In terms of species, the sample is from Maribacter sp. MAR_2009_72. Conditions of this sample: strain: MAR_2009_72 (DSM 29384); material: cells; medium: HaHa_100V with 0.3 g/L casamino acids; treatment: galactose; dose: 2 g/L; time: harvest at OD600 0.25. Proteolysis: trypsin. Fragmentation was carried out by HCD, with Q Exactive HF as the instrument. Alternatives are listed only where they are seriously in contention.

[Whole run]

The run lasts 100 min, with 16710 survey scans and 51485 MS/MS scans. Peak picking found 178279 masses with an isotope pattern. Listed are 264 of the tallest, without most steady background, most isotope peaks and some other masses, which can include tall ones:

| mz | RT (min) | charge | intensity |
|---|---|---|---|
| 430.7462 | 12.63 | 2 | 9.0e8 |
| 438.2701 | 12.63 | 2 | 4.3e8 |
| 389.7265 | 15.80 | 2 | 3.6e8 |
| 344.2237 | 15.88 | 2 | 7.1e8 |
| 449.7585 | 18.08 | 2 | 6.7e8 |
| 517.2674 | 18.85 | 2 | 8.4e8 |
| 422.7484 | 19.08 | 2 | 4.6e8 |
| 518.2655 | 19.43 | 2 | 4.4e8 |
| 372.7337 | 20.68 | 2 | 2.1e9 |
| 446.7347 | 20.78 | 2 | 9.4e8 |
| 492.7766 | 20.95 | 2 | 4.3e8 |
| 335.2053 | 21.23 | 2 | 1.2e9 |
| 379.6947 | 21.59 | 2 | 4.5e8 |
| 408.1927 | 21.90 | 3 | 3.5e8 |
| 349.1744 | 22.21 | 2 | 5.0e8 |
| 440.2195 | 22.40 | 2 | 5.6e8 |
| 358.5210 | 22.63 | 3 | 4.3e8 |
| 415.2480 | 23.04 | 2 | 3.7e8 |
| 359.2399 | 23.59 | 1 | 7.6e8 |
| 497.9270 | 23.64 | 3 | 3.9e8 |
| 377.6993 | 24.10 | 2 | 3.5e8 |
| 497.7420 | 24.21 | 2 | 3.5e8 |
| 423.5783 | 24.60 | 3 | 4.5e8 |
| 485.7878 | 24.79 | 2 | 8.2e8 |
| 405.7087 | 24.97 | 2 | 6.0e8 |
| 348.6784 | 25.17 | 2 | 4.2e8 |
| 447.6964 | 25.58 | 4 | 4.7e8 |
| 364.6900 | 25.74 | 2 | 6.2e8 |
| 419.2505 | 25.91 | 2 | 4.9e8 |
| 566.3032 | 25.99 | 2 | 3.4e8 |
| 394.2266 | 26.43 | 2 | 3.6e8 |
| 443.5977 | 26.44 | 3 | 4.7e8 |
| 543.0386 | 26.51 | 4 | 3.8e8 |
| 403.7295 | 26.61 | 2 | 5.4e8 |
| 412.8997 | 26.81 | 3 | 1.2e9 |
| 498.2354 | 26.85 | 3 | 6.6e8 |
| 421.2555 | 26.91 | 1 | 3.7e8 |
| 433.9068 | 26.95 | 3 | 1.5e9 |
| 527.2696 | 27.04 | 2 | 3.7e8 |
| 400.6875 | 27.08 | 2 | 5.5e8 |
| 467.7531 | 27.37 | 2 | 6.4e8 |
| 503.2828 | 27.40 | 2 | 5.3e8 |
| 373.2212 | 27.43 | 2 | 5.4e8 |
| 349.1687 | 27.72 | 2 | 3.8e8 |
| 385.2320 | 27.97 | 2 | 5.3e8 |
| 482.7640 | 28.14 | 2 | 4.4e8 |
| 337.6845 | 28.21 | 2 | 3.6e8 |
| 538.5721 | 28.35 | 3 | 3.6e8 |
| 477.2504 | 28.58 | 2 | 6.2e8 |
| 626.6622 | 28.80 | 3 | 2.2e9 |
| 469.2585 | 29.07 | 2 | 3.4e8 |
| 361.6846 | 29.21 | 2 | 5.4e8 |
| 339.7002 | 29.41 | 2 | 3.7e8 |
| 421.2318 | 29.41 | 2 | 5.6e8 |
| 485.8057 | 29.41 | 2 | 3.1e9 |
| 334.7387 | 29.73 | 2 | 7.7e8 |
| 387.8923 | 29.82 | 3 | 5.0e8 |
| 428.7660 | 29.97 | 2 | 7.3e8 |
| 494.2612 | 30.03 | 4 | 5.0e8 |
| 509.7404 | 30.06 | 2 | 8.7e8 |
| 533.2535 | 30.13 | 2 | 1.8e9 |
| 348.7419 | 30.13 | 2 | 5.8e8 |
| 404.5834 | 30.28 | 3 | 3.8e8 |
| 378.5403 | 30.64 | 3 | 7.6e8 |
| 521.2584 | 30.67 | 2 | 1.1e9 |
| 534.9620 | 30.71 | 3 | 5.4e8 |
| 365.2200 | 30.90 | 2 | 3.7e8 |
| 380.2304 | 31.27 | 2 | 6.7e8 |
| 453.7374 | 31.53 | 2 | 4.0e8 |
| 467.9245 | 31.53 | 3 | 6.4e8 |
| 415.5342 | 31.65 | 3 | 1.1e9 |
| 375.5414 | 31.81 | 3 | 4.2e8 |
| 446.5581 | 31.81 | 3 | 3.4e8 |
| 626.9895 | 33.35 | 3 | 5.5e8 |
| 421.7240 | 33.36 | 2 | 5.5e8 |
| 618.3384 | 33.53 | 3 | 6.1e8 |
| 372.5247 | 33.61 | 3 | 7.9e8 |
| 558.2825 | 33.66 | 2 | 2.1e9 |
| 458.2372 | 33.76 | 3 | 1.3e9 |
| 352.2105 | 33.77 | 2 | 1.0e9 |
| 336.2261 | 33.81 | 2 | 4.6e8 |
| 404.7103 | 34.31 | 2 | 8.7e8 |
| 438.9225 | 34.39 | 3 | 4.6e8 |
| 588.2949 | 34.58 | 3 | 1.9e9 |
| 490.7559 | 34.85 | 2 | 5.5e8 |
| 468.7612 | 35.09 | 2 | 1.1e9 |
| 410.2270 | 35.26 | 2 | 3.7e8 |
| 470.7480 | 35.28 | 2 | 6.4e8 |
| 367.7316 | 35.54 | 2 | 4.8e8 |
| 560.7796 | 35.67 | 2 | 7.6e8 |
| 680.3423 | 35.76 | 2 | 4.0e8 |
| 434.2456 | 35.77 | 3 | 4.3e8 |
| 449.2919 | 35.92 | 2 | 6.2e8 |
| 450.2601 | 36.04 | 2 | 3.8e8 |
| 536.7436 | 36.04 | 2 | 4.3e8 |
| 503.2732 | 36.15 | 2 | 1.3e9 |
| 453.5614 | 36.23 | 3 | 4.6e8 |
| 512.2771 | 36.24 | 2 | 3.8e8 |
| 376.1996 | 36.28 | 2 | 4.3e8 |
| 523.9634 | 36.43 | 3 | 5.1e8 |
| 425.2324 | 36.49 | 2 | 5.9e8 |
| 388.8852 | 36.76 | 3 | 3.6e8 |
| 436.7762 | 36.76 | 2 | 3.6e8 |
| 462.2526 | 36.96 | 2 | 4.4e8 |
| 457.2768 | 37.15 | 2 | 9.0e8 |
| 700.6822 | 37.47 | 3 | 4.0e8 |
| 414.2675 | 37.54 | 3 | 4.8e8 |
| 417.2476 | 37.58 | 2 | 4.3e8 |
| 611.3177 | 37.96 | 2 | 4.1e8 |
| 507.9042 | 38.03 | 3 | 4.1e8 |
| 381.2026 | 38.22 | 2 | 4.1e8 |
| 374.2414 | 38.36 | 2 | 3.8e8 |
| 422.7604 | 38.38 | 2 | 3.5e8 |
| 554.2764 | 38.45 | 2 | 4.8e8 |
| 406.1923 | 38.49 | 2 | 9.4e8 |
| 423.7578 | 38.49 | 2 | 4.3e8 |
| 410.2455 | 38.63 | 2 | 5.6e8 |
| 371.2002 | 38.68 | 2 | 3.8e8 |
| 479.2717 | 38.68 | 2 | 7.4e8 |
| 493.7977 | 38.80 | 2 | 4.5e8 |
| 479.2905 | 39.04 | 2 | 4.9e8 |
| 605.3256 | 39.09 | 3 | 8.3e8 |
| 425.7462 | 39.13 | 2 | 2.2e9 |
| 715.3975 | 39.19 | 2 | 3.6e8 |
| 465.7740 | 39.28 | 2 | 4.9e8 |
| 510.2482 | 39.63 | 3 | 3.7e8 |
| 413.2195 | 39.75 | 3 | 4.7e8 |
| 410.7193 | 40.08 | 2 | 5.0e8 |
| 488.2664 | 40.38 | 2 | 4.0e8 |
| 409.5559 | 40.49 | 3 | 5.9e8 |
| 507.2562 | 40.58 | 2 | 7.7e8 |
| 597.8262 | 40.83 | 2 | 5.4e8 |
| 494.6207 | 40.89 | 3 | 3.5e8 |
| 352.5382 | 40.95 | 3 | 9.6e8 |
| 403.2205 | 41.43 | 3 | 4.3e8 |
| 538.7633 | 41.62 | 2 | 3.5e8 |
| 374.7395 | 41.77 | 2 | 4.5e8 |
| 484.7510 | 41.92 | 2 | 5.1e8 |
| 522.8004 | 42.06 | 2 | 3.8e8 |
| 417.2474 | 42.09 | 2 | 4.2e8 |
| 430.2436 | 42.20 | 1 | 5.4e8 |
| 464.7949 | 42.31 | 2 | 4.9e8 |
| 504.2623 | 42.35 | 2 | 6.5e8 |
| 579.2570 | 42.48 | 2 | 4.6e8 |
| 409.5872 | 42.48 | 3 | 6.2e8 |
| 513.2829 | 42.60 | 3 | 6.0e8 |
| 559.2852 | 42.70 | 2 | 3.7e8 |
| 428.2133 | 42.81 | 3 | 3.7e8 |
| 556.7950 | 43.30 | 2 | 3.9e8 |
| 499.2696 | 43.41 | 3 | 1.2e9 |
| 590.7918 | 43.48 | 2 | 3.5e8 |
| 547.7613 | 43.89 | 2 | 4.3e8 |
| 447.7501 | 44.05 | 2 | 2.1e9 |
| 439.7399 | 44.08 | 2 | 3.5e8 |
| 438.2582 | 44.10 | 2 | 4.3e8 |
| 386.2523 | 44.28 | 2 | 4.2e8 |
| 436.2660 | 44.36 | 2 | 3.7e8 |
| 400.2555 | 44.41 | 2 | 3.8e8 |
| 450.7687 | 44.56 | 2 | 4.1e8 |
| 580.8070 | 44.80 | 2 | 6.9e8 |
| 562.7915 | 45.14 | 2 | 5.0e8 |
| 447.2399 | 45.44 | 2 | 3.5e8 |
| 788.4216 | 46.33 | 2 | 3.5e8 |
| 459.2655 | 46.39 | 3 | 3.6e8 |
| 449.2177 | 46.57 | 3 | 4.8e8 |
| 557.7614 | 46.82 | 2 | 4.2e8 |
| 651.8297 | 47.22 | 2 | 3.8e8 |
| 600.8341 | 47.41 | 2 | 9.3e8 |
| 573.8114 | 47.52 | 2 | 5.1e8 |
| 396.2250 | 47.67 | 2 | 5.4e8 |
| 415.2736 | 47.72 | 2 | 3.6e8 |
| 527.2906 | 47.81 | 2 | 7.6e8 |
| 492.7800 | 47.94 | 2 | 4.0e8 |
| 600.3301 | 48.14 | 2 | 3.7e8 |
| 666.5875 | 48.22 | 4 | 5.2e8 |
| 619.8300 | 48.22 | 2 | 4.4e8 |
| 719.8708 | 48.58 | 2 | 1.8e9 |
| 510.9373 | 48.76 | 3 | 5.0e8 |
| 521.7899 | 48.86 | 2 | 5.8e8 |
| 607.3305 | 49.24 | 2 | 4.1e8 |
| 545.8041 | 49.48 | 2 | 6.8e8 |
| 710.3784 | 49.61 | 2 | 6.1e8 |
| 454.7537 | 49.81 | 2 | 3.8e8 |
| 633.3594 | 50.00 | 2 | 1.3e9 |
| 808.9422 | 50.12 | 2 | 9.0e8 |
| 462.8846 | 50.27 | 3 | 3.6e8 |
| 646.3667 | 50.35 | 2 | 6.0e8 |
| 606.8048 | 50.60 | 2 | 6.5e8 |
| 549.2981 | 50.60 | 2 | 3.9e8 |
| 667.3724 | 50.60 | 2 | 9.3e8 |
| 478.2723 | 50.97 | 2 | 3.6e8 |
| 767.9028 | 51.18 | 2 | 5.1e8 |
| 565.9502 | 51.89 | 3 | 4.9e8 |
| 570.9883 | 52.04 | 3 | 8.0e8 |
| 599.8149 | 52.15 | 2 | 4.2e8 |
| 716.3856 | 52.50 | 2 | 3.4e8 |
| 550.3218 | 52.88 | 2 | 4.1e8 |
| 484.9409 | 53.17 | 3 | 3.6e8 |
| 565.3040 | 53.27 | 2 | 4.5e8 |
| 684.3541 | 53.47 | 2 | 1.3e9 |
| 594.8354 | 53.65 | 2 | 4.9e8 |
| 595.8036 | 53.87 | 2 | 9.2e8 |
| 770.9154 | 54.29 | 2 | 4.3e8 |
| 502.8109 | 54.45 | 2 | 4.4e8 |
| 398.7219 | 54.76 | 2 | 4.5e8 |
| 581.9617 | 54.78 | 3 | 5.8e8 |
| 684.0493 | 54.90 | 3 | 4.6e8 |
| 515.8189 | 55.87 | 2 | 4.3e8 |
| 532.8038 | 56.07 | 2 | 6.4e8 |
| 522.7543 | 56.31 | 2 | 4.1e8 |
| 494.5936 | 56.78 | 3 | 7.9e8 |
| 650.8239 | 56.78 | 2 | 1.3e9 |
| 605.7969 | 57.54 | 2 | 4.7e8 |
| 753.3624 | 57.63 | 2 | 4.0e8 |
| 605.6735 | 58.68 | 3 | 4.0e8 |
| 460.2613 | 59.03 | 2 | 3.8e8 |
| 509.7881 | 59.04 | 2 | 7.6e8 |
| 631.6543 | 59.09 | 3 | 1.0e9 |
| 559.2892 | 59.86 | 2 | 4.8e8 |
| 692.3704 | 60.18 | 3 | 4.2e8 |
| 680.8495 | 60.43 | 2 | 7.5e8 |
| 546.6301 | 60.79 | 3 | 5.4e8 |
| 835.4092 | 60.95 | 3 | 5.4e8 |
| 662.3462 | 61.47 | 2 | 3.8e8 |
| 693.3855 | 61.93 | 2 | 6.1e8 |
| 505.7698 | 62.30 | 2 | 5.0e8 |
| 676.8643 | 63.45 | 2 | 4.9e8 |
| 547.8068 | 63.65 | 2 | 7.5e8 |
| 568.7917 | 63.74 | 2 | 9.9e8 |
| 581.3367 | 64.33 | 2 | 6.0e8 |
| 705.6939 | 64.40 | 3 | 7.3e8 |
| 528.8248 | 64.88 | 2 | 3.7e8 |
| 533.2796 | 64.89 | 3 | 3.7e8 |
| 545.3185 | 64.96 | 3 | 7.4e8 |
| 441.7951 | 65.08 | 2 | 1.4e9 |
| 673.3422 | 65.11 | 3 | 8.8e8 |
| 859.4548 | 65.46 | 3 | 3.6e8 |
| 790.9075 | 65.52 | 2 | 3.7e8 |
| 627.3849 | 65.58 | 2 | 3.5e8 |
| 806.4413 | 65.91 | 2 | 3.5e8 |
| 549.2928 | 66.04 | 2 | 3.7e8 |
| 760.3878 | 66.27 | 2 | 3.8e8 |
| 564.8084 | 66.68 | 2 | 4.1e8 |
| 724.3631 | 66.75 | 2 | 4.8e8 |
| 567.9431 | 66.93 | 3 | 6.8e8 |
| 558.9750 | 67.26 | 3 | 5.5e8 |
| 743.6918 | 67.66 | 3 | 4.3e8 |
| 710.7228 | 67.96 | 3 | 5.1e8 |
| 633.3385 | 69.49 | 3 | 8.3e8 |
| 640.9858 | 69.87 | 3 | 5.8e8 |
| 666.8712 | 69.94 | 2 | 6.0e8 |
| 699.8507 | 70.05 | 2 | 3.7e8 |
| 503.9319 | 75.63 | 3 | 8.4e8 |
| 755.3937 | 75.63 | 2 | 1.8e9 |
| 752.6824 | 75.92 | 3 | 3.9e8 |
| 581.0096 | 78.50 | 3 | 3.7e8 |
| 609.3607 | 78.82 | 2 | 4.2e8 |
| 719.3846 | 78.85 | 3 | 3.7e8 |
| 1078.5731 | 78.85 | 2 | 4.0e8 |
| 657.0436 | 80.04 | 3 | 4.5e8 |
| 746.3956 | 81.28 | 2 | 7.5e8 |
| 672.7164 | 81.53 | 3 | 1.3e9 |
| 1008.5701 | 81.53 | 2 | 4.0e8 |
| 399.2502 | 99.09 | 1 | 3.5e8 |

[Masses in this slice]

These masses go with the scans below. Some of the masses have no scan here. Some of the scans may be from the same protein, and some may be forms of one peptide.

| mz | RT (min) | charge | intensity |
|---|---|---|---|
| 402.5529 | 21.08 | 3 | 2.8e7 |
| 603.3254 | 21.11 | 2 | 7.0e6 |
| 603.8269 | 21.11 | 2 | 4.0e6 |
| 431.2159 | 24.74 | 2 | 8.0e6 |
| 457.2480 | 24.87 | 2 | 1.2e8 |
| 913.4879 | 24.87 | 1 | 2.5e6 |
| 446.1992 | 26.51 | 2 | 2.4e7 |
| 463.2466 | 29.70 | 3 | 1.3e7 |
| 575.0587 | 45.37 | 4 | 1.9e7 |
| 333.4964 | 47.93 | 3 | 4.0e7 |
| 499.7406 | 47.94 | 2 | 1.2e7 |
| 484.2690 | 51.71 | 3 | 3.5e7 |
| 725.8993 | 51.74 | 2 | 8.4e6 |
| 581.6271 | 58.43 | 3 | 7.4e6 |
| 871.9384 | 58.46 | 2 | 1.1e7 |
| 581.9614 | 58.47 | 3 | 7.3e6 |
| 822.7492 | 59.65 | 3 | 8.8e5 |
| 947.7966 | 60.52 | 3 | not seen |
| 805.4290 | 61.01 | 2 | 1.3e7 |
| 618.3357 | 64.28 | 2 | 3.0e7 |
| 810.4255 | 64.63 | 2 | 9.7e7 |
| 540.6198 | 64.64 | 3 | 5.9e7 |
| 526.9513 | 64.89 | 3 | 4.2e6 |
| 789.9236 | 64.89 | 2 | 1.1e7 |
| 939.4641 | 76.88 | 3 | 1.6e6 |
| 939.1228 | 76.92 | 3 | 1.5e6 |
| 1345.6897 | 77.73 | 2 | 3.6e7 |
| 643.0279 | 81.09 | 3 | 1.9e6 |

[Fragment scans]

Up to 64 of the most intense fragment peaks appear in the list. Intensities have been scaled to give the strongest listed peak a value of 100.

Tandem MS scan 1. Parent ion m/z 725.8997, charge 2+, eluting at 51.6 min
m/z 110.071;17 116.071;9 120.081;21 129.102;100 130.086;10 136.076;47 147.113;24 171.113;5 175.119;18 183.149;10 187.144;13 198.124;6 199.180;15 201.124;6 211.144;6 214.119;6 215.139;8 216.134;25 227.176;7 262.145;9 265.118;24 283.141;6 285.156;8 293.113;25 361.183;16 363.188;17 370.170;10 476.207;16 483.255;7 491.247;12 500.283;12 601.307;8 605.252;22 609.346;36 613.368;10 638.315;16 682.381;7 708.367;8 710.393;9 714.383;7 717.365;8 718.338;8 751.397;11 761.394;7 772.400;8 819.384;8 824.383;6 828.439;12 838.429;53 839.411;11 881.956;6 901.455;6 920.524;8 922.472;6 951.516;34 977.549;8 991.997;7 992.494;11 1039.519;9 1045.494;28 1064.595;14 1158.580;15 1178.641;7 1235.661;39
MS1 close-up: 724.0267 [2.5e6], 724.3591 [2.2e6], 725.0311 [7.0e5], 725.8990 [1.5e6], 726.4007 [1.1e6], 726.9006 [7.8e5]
Matches:
- SKGNLISLFQTDK | 99%
Assignments: 120.081 = imm(F), 129.102 = y1-H2O, 130.086 = y1-NH3, 147.113 = y1, 198.124 = b2-H2O, 216.134 = b2, 285.156 = GNL internal, 363.188 = y3, 370.170 = b4-NH3, 483.255 = b5-NH3, 491.247 = y4, 500.283 = b5, 613.368 = b6, 638.315 = y5, 682.381 = y12²⁺, 751.397 = y6, 838.429 = y7, 951.516 = y8, 1064.595 = y9, 1178.641 = y10, 1235.661 = y11

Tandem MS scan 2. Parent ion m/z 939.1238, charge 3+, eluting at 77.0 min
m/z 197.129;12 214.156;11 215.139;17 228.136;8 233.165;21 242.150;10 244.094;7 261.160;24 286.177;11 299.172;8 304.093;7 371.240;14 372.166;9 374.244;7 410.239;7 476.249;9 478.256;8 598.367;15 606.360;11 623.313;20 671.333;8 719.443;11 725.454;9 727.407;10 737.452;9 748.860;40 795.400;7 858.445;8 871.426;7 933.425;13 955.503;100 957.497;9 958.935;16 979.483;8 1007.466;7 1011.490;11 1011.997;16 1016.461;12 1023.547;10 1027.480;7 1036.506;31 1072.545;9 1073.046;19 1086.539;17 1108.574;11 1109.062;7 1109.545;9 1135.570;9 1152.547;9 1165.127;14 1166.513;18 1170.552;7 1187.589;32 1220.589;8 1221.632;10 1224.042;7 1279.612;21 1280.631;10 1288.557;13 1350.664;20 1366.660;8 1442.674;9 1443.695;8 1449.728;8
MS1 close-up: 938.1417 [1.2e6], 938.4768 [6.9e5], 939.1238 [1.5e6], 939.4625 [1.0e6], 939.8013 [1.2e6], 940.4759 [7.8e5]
Matches:
- TIAFSASYEGPIEVYTMPMEGGLPVR | 90%
Assignments: 197.129 = b2-H2O, 215.139 = b2, 228.136 = GGL internal, 244.094 = EGG internal, 286.177 = b3, 371.240 = y3, 478.256 = y9²⁺, 598.367 = y6, 727.407 = y7, 858.445 = y8, 955.503 = y9, 979.483 = y18-NH3²⁺, 1027.480 = b10, 1086.539 = y10, 1170.552 = y11-NH3, 1187.589 = y11, 1350.664 = y12, 1366.660 = b13, 1449.728 = y13

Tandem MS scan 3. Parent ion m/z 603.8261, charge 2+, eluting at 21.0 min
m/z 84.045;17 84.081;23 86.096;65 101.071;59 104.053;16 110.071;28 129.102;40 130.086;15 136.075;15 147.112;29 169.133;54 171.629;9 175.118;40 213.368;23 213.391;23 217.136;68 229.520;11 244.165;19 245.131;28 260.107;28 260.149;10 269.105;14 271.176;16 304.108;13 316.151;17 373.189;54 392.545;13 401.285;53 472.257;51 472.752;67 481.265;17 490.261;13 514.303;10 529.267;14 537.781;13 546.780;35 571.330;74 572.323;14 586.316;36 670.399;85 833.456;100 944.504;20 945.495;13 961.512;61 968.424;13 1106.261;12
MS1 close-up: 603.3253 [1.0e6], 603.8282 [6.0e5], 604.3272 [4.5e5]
Matches:
- IMQYVGNRPK via the M+1 peak | 99%
Assignments: 84.045 = imm(Q-NH3), 84.081 = imm(K-NH3), 86.096 = imm(L/I), 101.071 = imm(Q), 104.053 = imm(M), 129.102 = y1-H2O, 130.086 = y1-NH3, 136.075 = imm(Y), 147.112 = y1, 217.136 = a2, 244.165 = y2, 245.131 = b2, 260.107 = MQ internal, 373.189 = b3, 472.752 = y8-NH3²⁺, 481.265 = y8²⁺, 514.303 = y4, 546.780 = y9²⁺, 571.330 = y5, 670.399 = y6, 833.456 = y7, 944.504 = y8-NH3, 961.512 = y8

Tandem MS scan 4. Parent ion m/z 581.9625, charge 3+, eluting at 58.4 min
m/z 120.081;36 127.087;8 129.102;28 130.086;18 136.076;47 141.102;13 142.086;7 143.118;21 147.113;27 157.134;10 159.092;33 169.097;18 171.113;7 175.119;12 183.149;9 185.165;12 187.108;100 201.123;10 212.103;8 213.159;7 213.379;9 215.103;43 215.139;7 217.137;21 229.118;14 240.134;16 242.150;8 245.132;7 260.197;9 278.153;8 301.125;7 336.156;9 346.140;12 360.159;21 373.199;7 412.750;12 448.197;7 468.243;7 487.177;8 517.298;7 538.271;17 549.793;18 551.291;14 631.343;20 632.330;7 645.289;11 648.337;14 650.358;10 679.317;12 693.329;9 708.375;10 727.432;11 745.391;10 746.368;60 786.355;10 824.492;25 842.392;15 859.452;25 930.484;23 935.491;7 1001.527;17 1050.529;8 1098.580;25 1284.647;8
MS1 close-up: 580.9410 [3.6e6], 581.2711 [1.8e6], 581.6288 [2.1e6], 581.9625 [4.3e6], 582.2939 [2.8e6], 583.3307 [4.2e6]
Matches:
- DVMIDAPAAIDNEQLK via the M+1 peak | 99%
Assignments: 129.102 = y1-H2O, 130.086 = y1-NH3, 141.102 = AP-CO internal, 147.113 = y1, 169.097 = AP internal, 187.108 = a2, 201.123 = ID-CO internal, 215.103 = b2, 217.137 = MI-CO internal, 229.118 = ID internal, 240.134 = APA internal, 242.150 = QL internal, 245.132 = MI internal, 260.197 = y2, 346.140 = b3, 360.159 = MID internal, 468.243 = PAAID internal, 487.177 = DNEQ internal, 517.298 = y4, 549.793 = y10²⁺, 631.343 = y5, 645.289 = b6, 746.368 = y6, 859.452 = y7, 930.484 = y8, 1001.527 = y9, 1098.580 = y10, 1284.647 = y12

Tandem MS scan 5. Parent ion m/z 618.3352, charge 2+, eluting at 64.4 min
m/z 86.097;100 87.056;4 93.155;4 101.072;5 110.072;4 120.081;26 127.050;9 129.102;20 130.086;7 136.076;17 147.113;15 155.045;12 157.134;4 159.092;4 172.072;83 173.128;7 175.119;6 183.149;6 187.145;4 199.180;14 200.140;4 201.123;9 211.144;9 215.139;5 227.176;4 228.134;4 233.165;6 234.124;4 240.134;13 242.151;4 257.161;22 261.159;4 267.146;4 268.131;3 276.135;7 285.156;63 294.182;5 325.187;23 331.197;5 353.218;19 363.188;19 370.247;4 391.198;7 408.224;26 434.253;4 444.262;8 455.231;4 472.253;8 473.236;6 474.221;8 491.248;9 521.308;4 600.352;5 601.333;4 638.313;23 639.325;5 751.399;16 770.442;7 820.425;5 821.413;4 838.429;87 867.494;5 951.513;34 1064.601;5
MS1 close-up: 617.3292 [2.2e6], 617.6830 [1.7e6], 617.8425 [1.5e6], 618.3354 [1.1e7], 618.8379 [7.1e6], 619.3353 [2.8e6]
Compared with scan 1, this peptide measures about 215.13 Da lighter. Recurring here: that scan's y1, y3, y4, y5, y6, y7, y8 and y9. Shifted by that mass: scan 1's b5 to 285.156 (b3 here).
Matches:
- GNLISLFQTDK | 99%
Assignments: 86.097 = imm(L/I), 87.056 = imm(N), 101.072 = imm(Q), 120.081 = imm(F), 129.102 = y1-H2O, 130.086 = y1-NH3, 147.113 = y1, 155.045 = b2-NH3, 172.072 = b2, 173.128 = IS-CO internal, 199.180 = LI-CO internal, 200.140 = NL-CO internal, 201.123 = IS internal, 227.176 = LI internal, 228.134 = NL internal, 233.165 = LF-CO internal, 257.161 = a3, 261.159 = LF internal, 267.146 = b3-H2O, 268.131 = b3-NH3, 276.135 = FQ internal, 285.156 = b3, 363.188 = y3, 473.236 = y4-H2O, 474.221 = y4-NH3, 491.248 = y4, 638.313 = y5, 751.399 = y6, 820.425 = y7-H2O, 838.429 = y7, 951.513 = y8, 1064.601 = y9

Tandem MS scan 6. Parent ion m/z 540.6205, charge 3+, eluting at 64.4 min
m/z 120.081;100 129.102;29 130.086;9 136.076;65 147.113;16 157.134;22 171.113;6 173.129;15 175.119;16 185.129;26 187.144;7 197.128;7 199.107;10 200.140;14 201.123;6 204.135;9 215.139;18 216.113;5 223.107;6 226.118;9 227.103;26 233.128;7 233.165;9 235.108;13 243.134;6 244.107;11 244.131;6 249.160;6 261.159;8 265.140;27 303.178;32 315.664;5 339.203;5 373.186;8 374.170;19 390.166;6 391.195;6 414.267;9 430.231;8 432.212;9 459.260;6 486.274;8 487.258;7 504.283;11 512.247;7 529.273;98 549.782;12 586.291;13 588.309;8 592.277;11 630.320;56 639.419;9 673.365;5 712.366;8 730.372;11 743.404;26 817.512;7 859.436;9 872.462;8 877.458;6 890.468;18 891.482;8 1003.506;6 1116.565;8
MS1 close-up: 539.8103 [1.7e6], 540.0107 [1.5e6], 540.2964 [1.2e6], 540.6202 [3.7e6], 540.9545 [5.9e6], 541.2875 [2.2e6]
Matches:
- IAATFPEFLTPEQR | 99%
Assignments: 120.081 = imm(F), 157.134 = a2, 171.113 = TP-CO internal, 175.119 = y1, 185.129 = b2, 187.144 = LT-CO internal, 197.128 = LT-H2O internal, 199.107 = TP internal, 215.139 = LT internal, 226.118 = AAT-H2O internal, 227.103 = PE internal, 233.165 = FL-CO internal, 244.131 = AAT internal, 261.159 = FL internal, 265.140 = y4²⁺, 303.178 = y2, 315.664 = y5²⁺, 339.203 = b4-H2O, 374.170 = FPE internal, 391.195 = AATF internal, 459.260 = FLTP internal, 486.274 = b5-H2O, 487.258 = PEFL internal, 504.283 = b5, 512.247 = y4-NH3, 529.273 = y4, 549.782 = y9-H2O²⁺, 630.320 = y5, 712.366 = b7-H2O, 730.372 = b7, 743.404 = y6, 859.436 = b8-H2O, 872.462 = y7-H2O, 890.468 = y7, 1116.565 = y9

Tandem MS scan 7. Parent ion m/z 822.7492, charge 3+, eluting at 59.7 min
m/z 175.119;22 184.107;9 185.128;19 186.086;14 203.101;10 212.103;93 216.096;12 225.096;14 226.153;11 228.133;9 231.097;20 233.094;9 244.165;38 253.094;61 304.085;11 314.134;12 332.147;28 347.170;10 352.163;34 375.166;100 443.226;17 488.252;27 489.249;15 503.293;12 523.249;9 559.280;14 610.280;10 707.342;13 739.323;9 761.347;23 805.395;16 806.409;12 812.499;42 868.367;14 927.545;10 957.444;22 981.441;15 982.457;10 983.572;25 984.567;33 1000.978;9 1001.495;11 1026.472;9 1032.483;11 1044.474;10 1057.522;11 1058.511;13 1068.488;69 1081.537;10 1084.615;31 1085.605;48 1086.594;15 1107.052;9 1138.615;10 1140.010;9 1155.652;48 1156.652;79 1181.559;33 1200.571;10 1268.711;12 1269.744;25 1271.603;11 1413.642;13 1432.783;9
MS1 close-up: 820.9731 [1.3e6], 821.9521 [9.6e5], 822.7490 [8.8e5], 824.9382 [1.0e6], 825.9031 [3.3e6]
Matches:
- DHVLNQVQFLADKGYGAMAYPK via the M+1 peak | 90%
Assignments: 225.096 = a2, 226.153 = y2-H2O, 244.165 = y2, 253.094 = b2, 352.163 = b3, 707.342 = b6, 806.409 = b7, 957.444 = y9, 1057.522 = y19²⁺, 1081.537 = b9, 1200.571 = y11, 1271.603 = y12

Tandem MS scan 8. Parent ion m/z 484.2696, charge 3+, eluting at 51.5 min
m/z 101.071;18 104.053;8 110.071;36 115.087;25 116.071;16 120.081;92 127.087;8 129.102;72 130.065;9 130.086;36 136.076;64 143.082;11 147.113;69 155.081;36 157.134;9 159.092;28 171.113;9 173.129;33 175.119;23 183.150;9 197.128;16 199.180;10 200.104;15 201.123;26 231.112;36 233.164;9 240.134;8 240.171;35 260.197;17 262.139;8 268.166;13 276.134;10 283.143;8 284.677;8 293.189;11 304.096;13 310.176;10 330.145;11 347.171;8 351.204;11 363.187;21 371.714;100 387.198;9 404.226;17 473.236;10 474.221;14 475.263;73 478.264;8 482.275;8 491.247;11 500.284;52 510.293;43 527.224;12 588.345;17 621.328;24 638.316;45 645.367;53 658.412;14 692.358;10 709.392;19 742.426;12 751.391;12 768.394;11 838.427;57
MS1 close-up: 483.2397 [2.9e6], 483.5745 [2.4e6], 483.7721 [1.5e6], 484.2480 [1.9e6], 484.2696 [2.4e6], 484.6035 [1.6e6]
Same neutral mass as scan 1, in a different charge state and at about the same time. Recurring here: scan 1's b5, y1, y3, y4, y5, y6 and y7.
Matches:
- SKGNLISLFQTDK | 99%
Assignments: 101.071 = imm(Q), 120.081 = imm(F), 129.102 = y1-H2O, 130.086 = y1-NH3, 147.113 = y1, 262.139 = y2, 363.187 = y3, 387.198 = b4, 473.236 = y4-H2O, 474.221 = y4-NH3, 478.264 = precursor-H2O³⁺, 482.275 = b5-H2O, 491.247 = y4, 500.284 = b5, 638.316 = y5, 751.391 = y6, 838.427 = y7

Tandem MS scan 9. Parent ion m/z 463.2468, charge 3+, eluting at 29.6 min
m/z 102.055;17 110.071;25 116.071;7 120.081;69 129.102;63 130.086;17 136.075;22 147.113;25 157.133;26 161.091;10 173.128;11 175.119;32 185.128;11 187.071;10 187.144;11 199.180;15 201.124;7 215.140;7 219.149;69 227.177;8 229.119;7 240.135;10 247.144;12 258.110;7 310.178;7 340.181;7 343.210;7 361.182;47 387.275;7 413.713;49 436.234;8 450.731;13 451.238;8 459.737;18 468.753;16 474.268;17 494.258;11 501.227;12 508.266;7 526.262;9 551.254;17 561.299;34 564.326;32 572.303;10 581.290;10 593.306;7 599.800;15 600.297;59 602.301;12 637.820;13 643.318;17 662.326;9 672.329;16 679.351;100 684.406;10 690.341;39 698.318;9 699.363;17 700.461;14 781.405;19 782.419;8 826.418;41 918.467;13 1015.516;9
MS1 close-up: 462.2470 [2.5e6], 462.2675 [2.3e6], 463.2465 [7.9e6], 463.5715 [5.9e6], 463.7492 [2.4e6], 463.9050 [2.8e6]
Matches:
- LADAVHTVSPSYK | 99%
Assignments: 110.071 = imm(H), 129.102 = y1-H2O, 130.086 = y1-NH3, 136.075 = imm(Y), 147.113 = y1, 157.133 = a2, 185.128 = b2, 310.178 = y2, 450.731 = y8-H2O²⁺, 459.737 = y8²⁺, 494.258 = y4, 581.290 = y5, 602.301 = y11²⁺, 637.820 = y12²⁺, 781.405 = y7, 918.467 = y8

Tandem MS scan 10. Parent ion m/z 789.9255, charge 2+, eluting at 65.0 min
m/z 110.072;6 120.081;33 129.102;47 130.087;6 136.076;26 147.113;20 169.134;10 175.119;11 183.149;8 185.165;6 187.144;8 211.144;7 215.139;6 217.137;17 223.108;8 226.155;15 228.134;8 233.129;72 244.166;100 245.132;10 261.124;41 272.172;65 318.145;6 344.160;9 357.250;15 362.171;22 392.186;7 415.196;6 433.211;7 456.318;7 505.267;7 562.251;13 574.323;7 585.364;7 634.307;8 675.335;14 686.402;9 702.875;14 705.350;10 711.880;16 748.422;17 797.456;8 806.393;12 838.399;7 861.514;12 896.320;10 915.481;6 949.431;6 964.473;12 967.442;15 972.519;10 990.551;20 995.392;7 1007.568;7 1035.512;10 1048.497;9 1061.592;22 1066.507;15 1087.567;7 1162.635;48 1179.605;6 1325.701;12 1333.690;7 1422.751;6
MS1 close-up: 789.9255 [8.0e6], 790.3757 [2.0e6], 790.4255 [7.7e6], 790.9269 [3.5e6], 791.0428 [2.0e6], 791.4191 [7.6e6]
Matches:
- GVPYTAELYEVIPK | 99%
Assignments: 129.102 = a2, 130.087 = y1-NH3, 136.076 = imm(Y), 147.113 = y1, 183.149 = IP-CO internal, 211.144 = IP internal, 226.155 = a3, 233.129 = PY-CO internal, 244.166 = y2, 261.124 = PY internal, 344.160 = PYT-H2O internal, 357.250 = y3, 362.171 = PYT internal, 433.211 = PYTA internal, 456.318 = y4, 505.267 = LYEV internal, 562.251 = PYTAE internal, 585.364 = y5, 675.335 = PYTAEL internal, 702.875 = y12-H2O²⁺, 711.880 = y12²⁺, 748.422 = y6, 861.514 = y7, 990.551 = y8, 1061.592 = y9, 1162.635 = y10, 1325.701 = y11, 1422.751 = y12

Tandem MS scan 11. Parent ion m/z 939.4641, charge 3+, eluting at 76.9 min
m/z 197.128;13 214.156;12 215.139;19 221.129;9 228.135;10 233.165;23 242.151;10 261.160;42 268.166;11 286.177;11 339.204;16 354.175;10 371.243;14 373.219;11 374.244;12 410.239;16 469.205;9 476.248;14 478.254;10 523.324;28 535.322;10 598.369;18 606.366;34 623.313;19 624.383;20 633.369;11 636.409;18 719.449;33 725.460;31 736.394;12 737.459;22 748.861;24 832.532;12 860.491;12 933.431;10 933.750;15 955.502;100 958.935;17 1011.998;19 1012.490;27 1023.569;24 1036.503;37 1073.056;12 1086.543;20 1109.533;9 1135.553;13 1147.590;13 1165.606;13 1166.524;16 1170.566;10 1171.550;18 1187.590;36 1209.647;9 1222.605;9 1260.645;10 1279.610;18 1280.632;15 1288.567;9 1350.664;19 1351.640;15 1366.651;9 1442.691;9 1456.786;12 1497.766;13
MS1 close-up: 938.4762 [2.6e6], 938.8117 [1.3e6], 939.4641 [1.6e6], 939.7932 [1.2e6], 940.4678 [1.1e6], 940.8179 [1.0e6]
Matches:
- TIAFSASYEGPIEVYTMPMEGGLPVR via the M+1 peak | 90%
Assignments: 197.128 = b2-H2O, 215.139 = b2, 228.135 = GGL internal, 268.166 = b3-H2O, 286.177 = b3, 371.243 = y3, 478.254 = y9²⁺, 598.369 = y6, 955.502 = y9, 1086.543 = y10, 1170.566 = y11-NH3, 1187.590 = y11, 1350.664 = y12, 1366.651 = b13

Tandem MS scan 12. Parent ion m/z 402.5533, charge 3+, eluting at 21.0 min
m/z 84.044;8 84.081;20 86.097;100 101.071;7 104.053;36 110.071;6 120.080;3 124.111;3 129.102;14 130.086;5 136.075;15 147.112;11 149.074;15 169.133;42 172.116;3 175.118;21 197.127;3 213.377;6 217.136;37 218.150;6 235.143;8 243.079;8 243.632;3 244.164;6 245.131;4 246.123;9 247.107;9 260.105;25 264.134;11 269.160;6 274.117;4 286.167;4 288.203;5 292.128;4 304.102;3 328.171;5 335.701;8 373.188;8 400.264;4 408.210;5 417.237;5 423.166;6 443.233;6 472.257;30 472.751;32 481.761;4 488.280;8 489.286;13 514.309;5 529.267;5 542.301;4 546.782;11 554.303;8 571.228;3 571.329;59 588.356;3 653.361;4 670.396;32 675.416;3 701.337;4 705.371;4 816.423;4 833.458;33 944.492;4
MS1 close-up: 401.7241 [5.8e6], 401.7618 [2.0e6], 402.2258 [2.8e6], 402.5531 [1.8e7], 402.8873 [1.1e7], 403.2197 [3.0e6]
Matches:
- IMQYVGNRPK | 99%
Assignments: 84.044 = imm(Q-NH3), 84.081 = imm(K-NH3), 86.097 = imm(L/I), 101.071 = imm(Q), 104.053 = imm(M), 129.102 = y1-H2O, 130.086 = y1-NH3, 136.075 = imm(Y), 147.112 = y1, 217.136 = a2, 244.164 = y2, 245.131 = b2, 260.105 = MQ internal, 264.134 = QY-CO internal, 286.167 = y5²⁺, 292.128 = QY internal, 328.171 = GNR internal, 335.701 = y6²⁺, 373.188 = b3, 400.264 = y3, 417.237 = y7²⁺, 423.166 = MQY internal, 472.751 = y8-NH3²⁺, 514.309 = y4, 546.782 = y9²⁺, 554.303 = y5-NH3, 571.329 = y5, 670.396 = y6, 833.458 = y7, 944.492 = y8-NH3

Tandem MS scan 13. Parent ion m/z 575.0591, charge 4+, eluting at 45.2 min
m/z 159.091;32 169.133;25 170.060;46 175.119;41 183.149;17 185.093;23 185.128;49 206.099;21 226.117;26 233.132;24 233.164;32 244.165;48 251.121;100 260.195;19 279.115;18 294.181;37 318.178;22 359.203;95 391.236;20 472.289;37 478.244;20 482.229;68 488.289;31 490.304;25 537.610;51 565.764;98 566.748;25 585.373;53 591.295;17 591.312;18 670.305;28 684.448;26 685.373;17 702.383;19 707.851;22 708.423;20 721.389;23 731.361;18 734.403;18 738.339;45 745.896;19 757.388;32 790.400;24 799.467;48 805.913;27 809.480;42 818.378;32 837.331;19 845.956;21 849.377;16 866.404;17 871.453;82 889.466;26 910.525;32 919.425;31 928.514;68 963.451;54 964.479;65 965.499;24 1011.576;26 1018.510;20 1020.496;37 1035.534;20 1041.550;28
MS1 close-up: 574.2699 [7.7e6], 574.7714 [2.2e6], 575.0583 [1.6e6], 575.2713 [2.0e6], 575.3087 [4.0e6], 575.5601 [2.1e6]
Matches:
- LADAVHTVSPSYKEDVLLPSR | 99%
Assignments: 175.119 = y1, 185.128 = b2, 359.203 = y3, 391.236 = y7-H2O²⁺, 472.289 = y4, 585.373 = y5, 684.448 = y6, 702.383 = y12²⁺, 745.896 = y13²⁺, 799.467 = y7, 845.956 = y15²⁺, 928.514 = y8

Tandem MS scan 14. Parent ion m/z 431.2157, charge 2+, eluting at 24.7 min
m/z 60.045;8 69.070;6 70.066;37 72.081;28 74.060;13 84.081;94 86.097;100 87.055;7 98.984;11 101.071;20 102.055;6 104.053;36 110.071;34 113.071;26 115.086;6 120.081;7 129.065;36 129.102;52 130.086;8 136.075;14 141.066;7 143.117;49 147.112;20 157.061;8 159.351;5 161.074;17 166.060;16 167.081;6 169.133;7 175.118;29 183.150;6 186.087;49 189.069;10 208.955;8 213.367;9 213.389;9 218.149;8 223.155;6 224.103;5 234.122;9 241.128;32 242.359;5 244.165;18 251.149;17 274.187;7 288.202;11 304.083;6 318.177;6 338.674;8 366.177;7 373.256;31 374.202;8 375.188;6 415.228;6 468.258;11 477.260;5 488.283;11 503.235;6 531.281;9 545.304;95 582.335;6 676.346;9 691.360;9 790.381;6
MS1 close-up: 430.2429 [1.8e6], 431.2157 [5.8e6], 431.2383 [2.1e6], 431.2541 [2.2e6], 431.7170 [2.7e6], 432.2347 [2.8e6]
Matches:
- AGGMGDVVR | 99%
Assignments: 72.081 = imm(V), 101.071 = a2, 104.053 = imm(M), 129.065 = b2, 175.118 = y1, 186.087 = b3, 274.187 = y2, 338.674 = y6²⁺, 373.256 = y3, 488.283 = y4, 545.304 = y5, 676.346 = y6, 790.381 = y8

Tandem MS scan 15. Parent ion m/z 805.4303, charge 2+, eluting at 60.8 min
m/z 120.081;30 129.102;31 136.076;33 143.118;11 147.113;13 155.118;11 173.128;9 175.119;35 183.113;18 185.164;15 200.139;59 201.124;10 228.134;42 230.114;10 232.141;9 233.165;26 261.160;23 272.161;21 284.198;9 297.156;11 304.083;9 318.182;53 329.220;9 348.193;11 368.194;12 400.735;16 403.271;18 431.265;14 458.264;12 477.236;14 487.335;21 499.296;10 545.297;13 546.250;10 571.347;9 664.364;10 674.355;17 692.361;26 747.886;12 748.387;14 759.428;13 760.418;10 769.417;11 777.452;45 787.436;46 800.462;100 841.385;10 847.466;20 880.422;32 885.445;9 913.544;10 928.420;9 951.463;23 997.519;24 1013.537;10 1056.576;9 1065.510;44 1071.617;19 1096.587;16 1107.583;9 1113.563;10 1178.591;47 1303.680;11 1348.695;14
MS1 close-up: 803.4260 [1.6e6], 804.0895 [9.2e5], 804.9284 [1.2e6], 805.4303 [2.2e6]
Matches:
- LFGILNASNYNNIR via the M+1 peak | 99%
Assignments: 120.081 = imm(F), 136.076 = imm(Y), 175.119 = y1, 233.165 = a2, 261.160 = b2, 284.198 = GIL internal, 318.182 = b3, 403.271 = a4, 431.265 = b4, 748.387 = y13²⁺, 880.422 = y7, 951.463 = y8, 1065.510 = y9, 1178.591 = y10, 1348.695 = y12

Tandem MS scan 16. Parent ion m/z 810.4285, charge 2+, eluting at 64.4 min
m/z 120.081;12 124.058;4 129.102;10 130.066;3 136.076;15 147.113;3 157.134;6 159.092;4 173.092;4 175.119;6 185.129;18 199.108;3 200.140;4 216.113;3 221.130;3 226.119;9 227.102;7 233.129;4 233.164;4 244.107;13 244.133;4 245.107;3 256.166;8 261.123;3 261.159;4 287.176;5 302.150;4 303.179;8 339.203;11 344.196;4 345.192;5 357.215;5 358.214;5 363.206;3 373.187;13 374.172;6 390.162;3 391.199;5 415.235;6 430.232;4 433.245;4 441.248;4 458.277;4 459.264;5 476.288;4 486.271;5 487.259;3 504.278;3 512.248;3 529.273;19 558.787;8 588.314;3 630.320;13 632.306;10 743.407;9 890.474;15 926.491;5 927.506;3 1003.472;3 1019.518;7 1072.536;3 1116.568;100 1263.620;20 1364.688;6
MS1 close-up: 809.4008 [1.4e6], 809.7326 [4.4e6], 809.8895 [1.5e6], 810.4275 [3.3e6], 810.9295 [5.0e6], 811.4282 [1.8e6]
The same neutral mass as scan 6, at another charge and at about the same time. Shared peaks include scan 6's b5, y1, y2, y4, y5, y6, y7 and y9.
Matches:
- IAATFPEFLTPEQR | 99%
Assignments: 120.081 = imm(F), 157.134 = a2, 173.092 = AT internal, 175.119 = y1, 185.129 = b2, 199.108 = TP internal, 227.102 = PE internal, 233.164 = FL-CO internal, 256.166 = b3, 261.159 = FL internal, 303.179 = y2, 339.203 = b4-H2O, 357.215 = b4, 374.172 = FPE internal, 391.199 = AATF internal, 476.288 = a5, 486.271 = b5-H2O, 487.259 = PEFL internal, 504.278 = b5, 512.248 = y4-NH3, 529.273 = y4, 558.787 = y9²⁺, 630.320 = y5, 743.407 = y6, 890.474 = y7, 1019.518 = y8, 1116.568 = y9, 1364.688 = y11

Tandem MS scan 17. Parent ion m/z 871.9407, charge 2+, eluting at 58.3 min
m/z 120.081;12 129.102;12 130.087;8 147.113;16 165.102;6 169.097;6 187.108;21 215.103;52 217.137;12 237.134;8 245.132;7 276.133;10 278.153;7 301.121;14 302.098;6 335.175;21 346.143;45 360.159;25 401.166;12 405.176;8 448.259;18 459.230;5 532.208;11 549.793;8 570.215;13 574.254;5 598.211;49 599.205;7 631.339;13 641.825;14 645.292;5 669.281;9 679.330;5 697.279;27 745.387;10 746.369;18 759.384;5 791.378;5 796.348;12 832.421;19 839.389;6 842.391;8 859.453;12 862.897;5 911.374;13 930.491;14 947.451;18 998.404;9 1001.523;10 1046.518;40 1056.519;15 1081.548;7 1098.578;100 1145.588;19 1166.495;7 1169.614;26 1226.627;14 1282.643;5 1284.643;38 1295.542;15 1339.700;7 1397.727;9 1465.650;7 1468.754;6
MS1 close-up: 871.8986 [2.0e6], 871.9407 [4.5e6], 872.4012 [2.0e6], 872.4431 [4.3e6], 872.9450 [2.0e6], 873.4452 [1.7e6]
Matches:
- DVMIDAPAAIDNEQLK | 90%
Assignments: 129.102 = y1-H2O, 130.087 = y1-NH3, 147.113 = y1, 169.097 = AP internal, 187.108 = a2, 215.103 = b2, 217.137 = MI-CO internal, 245.132 = MI internal, 346.143 = b3, 360.159 = MID internal, 459.230 = b4, 549.793 = y10²⁺, 574.254 = b5, 631.339 = y5, 645.292 = b6, 746.369 = y6, 859.453 = y7, 930.491 = y8, 1001.523 = y9, 1081.548 = y10-NH3, 1098.578 = y10, 1169.614 = y11, 1284.643 = y12, 1397.727 = y13

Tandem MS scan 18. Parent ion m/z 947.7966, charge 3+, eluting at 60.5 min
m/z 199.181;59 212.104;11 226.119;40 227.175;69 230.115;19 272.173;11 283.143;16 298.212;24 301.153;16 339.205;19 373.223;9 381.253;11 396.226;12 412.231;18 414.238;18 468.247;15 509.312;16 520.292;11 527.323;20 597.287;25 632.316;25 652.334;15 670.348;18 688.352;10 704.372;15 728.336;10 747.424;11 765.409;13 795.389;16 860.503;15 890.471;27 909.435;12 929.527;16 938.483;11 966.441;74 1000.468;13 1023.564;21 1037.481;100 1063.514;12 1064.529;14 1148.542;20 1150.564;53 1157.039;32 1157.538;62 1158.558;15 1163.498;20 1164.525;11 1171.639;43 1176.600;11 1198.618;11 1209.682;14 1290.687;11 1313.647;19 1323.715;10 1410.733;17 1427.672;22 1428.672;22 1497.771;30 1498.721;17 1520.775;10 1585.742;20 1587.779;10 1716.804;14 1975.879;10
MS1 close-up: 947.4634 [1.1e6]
Matches:
- LLASQPQIEEM(+15.99)SANYLAGNYGYGHAK | 90%
Assignments: 199.181 = a2, 227.175 = b2, 298.212 = b3, 339.205 = PQI internal, 412.231 = y4, 468.247 = PQIE internal, 597.287 = PQIEE internal, 632.316 = y6, 966.441 = y9, 1037.481 = y10, 1150.564 = y11, 1427.672 = y13, 1428.672 = y13+i, 1498.721 = y14, 1585.742 = y15

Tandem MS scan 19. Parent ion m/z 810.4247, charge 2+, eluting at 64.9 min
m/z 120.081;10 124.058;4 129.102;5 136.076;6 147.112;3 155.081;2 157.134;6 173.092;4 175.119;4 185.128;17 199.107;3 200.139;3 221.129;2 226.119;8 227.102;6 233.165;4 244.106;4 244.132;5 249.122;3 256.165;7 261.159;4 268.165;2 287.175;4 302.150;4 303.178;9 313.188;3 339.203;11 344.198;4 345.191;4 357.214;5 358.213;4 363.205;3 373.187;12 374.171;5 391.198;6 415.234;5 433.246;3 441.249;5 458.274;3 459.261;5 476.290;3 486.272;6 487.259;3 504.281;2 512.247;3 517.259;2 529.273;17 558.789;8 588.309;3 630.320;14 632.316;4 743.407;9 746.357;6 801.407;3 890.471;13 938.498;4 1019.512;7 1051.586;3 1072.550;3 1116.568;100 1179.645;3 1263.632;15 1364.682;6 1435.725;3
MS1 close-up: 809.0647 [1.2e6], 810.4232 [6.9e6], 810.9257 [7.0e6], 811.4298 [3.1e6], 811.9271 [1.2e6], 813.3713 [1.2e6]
The same neutral mass as scan 6, in a different charge state and at about the same time. Shared peaks include scan 6's b5, y1, y2, y4, y5, y6, y7 and y9.
Matches:
- IAATFPEFLTPEQR | 99%
Assignments: 120.081 = imm(F), 155.081 = AT-H2O internal, 157.134 = a2, 173.092 = AT internal, 175.119 = y1, 185.128 = b2, 199.107 = TP internal, 221.129 = TF-CO internal, 227.102 = PE internal, 233.165 = FL-CO internal, 249.122 = TF internal, 256.165 = b3, 261.159 = FL internal, 303.178 = y2, 339.203 = b4-H2O, 357.214 = b4, 374.171 = FPE internal, 391.198 = AATF internal, 459.261 = FLTP internal, 476.290 = a5, 486.272 = b5-H2O, 504.281 = b5, 512.247 = y4-NH3, 529.273 = y4, 558.789 = y9²⁺, 630.320 = y5, 632.316 = y10²⁺, 743.407 = y6, 890.471 = y7, 1019.512 = y8, 1116.568 = y9, 1263.632 = y10, 1364.682 = y11, 1435.725 = y12

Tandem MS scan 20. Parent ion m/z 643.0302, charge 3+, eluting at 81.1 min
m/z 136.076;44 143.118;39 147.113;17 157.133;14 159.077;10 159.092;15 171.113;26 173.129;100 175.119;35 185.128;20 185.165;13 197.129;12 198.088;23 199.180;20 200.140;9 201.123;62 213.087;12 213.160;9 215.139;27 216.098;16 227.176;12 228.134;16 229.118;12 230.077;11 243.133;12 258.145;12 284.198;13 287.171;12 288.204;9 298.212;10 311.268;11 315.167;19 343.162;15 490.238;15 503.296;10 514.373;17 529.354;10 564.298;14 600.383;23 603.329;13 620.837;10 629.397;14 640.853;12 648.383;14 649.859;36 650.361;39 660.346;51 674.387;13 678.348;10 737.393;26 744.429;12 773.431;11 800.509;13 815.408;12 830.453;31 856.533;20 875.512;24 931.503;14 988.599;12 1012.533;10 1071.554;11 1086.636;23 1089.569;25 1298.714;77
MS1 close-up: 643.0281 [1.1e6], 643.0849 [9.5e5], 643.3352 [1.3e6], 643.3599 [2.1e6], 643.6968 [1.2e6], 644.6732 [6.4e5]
Matches:
- GILLDNIVSATGIGIWER | 90%
Assignments: 143.118 = a2, 159.092 = imm(W), 171.113 = b2, 175.119 = y1, 228.134 = GIG internal, 258.145 = VSA internal, 284.198 = b3, 343.162 = LDN internal, 490.238 = y3, 603.329 = y4, 660.346 = y5, 773.431 = y6, 830.453 = y7, 931.503 = y8, 1071.554 = y10-H2O, 1089.569 = y10

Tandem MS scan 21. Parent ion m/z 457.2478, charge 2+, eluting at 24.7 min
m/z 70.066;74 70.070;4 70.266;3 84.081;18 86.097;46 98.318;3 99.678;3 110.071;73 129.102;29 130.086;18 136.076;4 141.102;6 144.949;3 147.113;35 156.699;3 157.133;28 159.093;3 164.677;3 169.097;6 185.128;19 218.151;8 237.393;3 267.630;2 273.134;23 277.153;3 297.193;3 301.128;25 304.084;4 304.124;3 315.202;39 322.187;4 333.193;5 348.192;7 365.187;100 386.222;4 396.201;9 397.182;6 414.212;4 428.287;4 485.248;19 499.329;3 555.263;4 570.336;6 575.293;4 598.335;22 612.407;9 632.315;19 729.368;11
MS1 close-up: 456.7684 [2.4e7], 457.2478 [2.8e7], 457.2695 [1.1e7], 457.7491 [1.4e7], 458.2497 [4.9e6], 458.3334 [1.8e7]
Matches:
- LAPGNQWK | 98%
Assignments: 70.066 = imm(P), 84.081 = imm(K-NH3), 86.097 = imm(L/I), 129.102 = y1-H2O, 130.086 = y1-NH3, 141.102 = AP-CO internal, 147.113 = y1, 157.133 = a2, 159.093 = imm(W), 169.097 = AP internal, 185.128 = b2, 333.193 = y2, 365.187 = y6²⁺, 397.182 = PGNQ internal, 575.293 = y4, 632.315 = y5, 729.368 = y6
Another precursor seems to contribute: HYLALPAK (2+), giving 218.151 = y2, 301.128 = b2, 315.202 = y3, 414.212 = b3, 428.287 = y4, 485.248 = b4, 598.335 = b5, 612.407 = y6

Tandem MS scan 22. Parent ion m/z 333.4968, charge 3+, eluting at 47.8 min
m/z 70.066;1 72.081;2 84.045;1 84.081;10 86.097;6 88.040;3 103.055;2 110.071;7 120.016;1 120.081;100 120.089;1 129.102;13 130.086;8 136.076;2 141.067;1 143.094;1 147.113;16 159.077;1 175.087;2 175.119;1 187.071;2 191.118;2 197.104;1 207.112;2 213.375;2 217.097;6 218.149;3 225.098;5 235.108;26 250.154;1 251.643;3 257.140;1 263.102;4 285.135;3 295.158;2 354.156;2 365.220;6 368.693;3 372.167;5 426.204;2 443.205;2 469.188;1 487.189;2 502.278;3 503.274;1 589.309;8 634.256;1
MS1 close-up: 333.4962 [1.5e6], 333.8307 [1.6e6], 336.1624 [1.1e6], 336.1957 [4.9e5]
Matches:
- FDFSHFAK | 99%
Assignments: 84.081 = imm(K-NH3), 88.040 = imm(D), 110.071 = imm(H), 120.081 = imm(F), 129.102 = y1-H2O, 130.086 = y1-NH3, 147.113 = y1, 197.104 = SH-CO internal, 218.149 = y2, 225.098 = SH internal, 235.108 = a2, 251.643 = y4²⁺, 257.140 = HF-CO internal, 263.102 = b2, 285.135 = HF internal, 295.158 = y5²⁺, 354.156 = FSH-H2O internal, 365.220 = y3, 368.693 = y6²⁺, 372.167 = FSH internal, 426.204 = y7²⁺, 443.205 = SHFA internal, 502.278 = y4, 589.309 = y5, 634.256 = b5

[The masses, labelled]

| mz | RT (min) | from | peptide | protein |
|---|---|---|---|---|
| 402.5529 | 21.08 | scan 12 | IMQYVGNRPK | starch synthase (A0A1H4NCP3) |
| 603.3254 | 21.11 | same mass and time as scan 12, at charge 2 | IMQYVGNRPK | starch synthase (A0A1H4NCP3) |
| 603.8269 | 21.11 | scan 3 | IMQYVGNRPK via the M+1 peak | starch synthase (A0A1H4NCP3) |
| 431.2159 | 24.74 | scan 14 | AGGMGDVVR | starch synthase (A0A1H4NCP3) |
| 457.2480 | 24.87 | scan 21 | LAPGNQWK | - |
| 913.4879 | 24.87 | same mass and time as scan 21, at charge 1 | LAPGNQWK | - |
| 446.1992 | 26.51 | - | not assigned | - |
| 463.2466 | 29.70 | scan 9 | LADAVHTVSPSYK | starch synthase (A0A1H4NCP3) |
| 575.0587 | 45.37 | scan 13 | LADAVHTVSPSYKEDVLLPSR | starch synthase (A0A1H4NCP3) |
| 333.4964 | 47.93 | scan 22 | FDFSHFAK | - |
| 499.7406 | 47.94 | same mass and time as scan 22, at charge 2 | FDFSHFAK | - |
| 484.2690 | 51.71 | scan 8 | SKGNLISLFQTDK | Tryptophan--tRNA ligase (A0A1H4LA88) |
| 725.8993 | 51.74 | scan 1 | SKGNLISLFQTDK | Tryptophan--tRNA ligase (A0A1H4LA88) |
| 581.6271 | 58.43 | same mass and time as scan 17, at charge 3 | DVMIDAPAAIDNEQLK | - |
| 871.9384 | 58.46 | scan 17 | DVMIDAPAAIDNEQLK | - |
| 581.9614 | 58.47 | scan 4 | DVMIDAPAAIDNEQLK via the M+1 peak | - |
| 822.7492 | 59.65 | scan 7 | DHVLNQVQFLADKGYGAMAYPK via the M+1 peak | - |
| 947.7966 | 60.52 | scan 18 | LLASQPQIEEM(+15.99)SANYLAGNYGYGHAK | Tryptophan--tRNA ligase (A0A1H4LA88) |
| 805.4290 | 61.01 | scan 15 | LFGILNASNYNNIR via the M+1 peak | a variant or close relative of starch synthase (A0A1H4NCP3) |
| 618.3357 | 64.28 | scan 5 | GNLISLFQTDK | Tryptophan--tRNA ligase (A0A1H4LA88) |
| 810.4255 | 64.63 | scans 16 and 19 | IAATFPEFLTPEQR | - |
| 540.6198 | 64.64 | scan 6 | IAATFPEFLTPEQR | - |
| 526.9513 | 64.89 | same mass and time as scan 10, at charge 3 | GVPYTAELYEVIPK | starch synthase (A0A1H4NCP3) |
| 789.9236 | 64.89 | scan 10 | GVPYTAELYEVIPK | starch synthase (A0A1H4NCP3) |
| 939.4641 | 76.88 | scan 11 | TIAFSASYEGPIEVYTMPMEGGLPVR via the M+1 peak | - |
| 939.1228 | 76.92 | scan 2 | TIAFSASYEGPIEVYTMPMEGGLPVR | - |
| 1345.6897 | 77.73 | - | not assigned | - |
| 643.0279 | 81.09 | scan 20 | GILLDNIVSATGIGIWER | - |

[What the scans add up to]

- Scans 1, 5, 8 and 18: 3 peptides of Tryptophan--tRNA ligase (SAMN05192540_1233, A0A1H4LA88, Maribacter dokdonensis). These scans cover residues 196-208 and 241-266 of its 322 residues.
- Scans 3, 9, 10, 12, 13, 14 and 15: 6 peptides of starch synthase (SAMN05192540_1917, A0A1H4NCP3, Maribacter dokdonensis) or of its close relatives.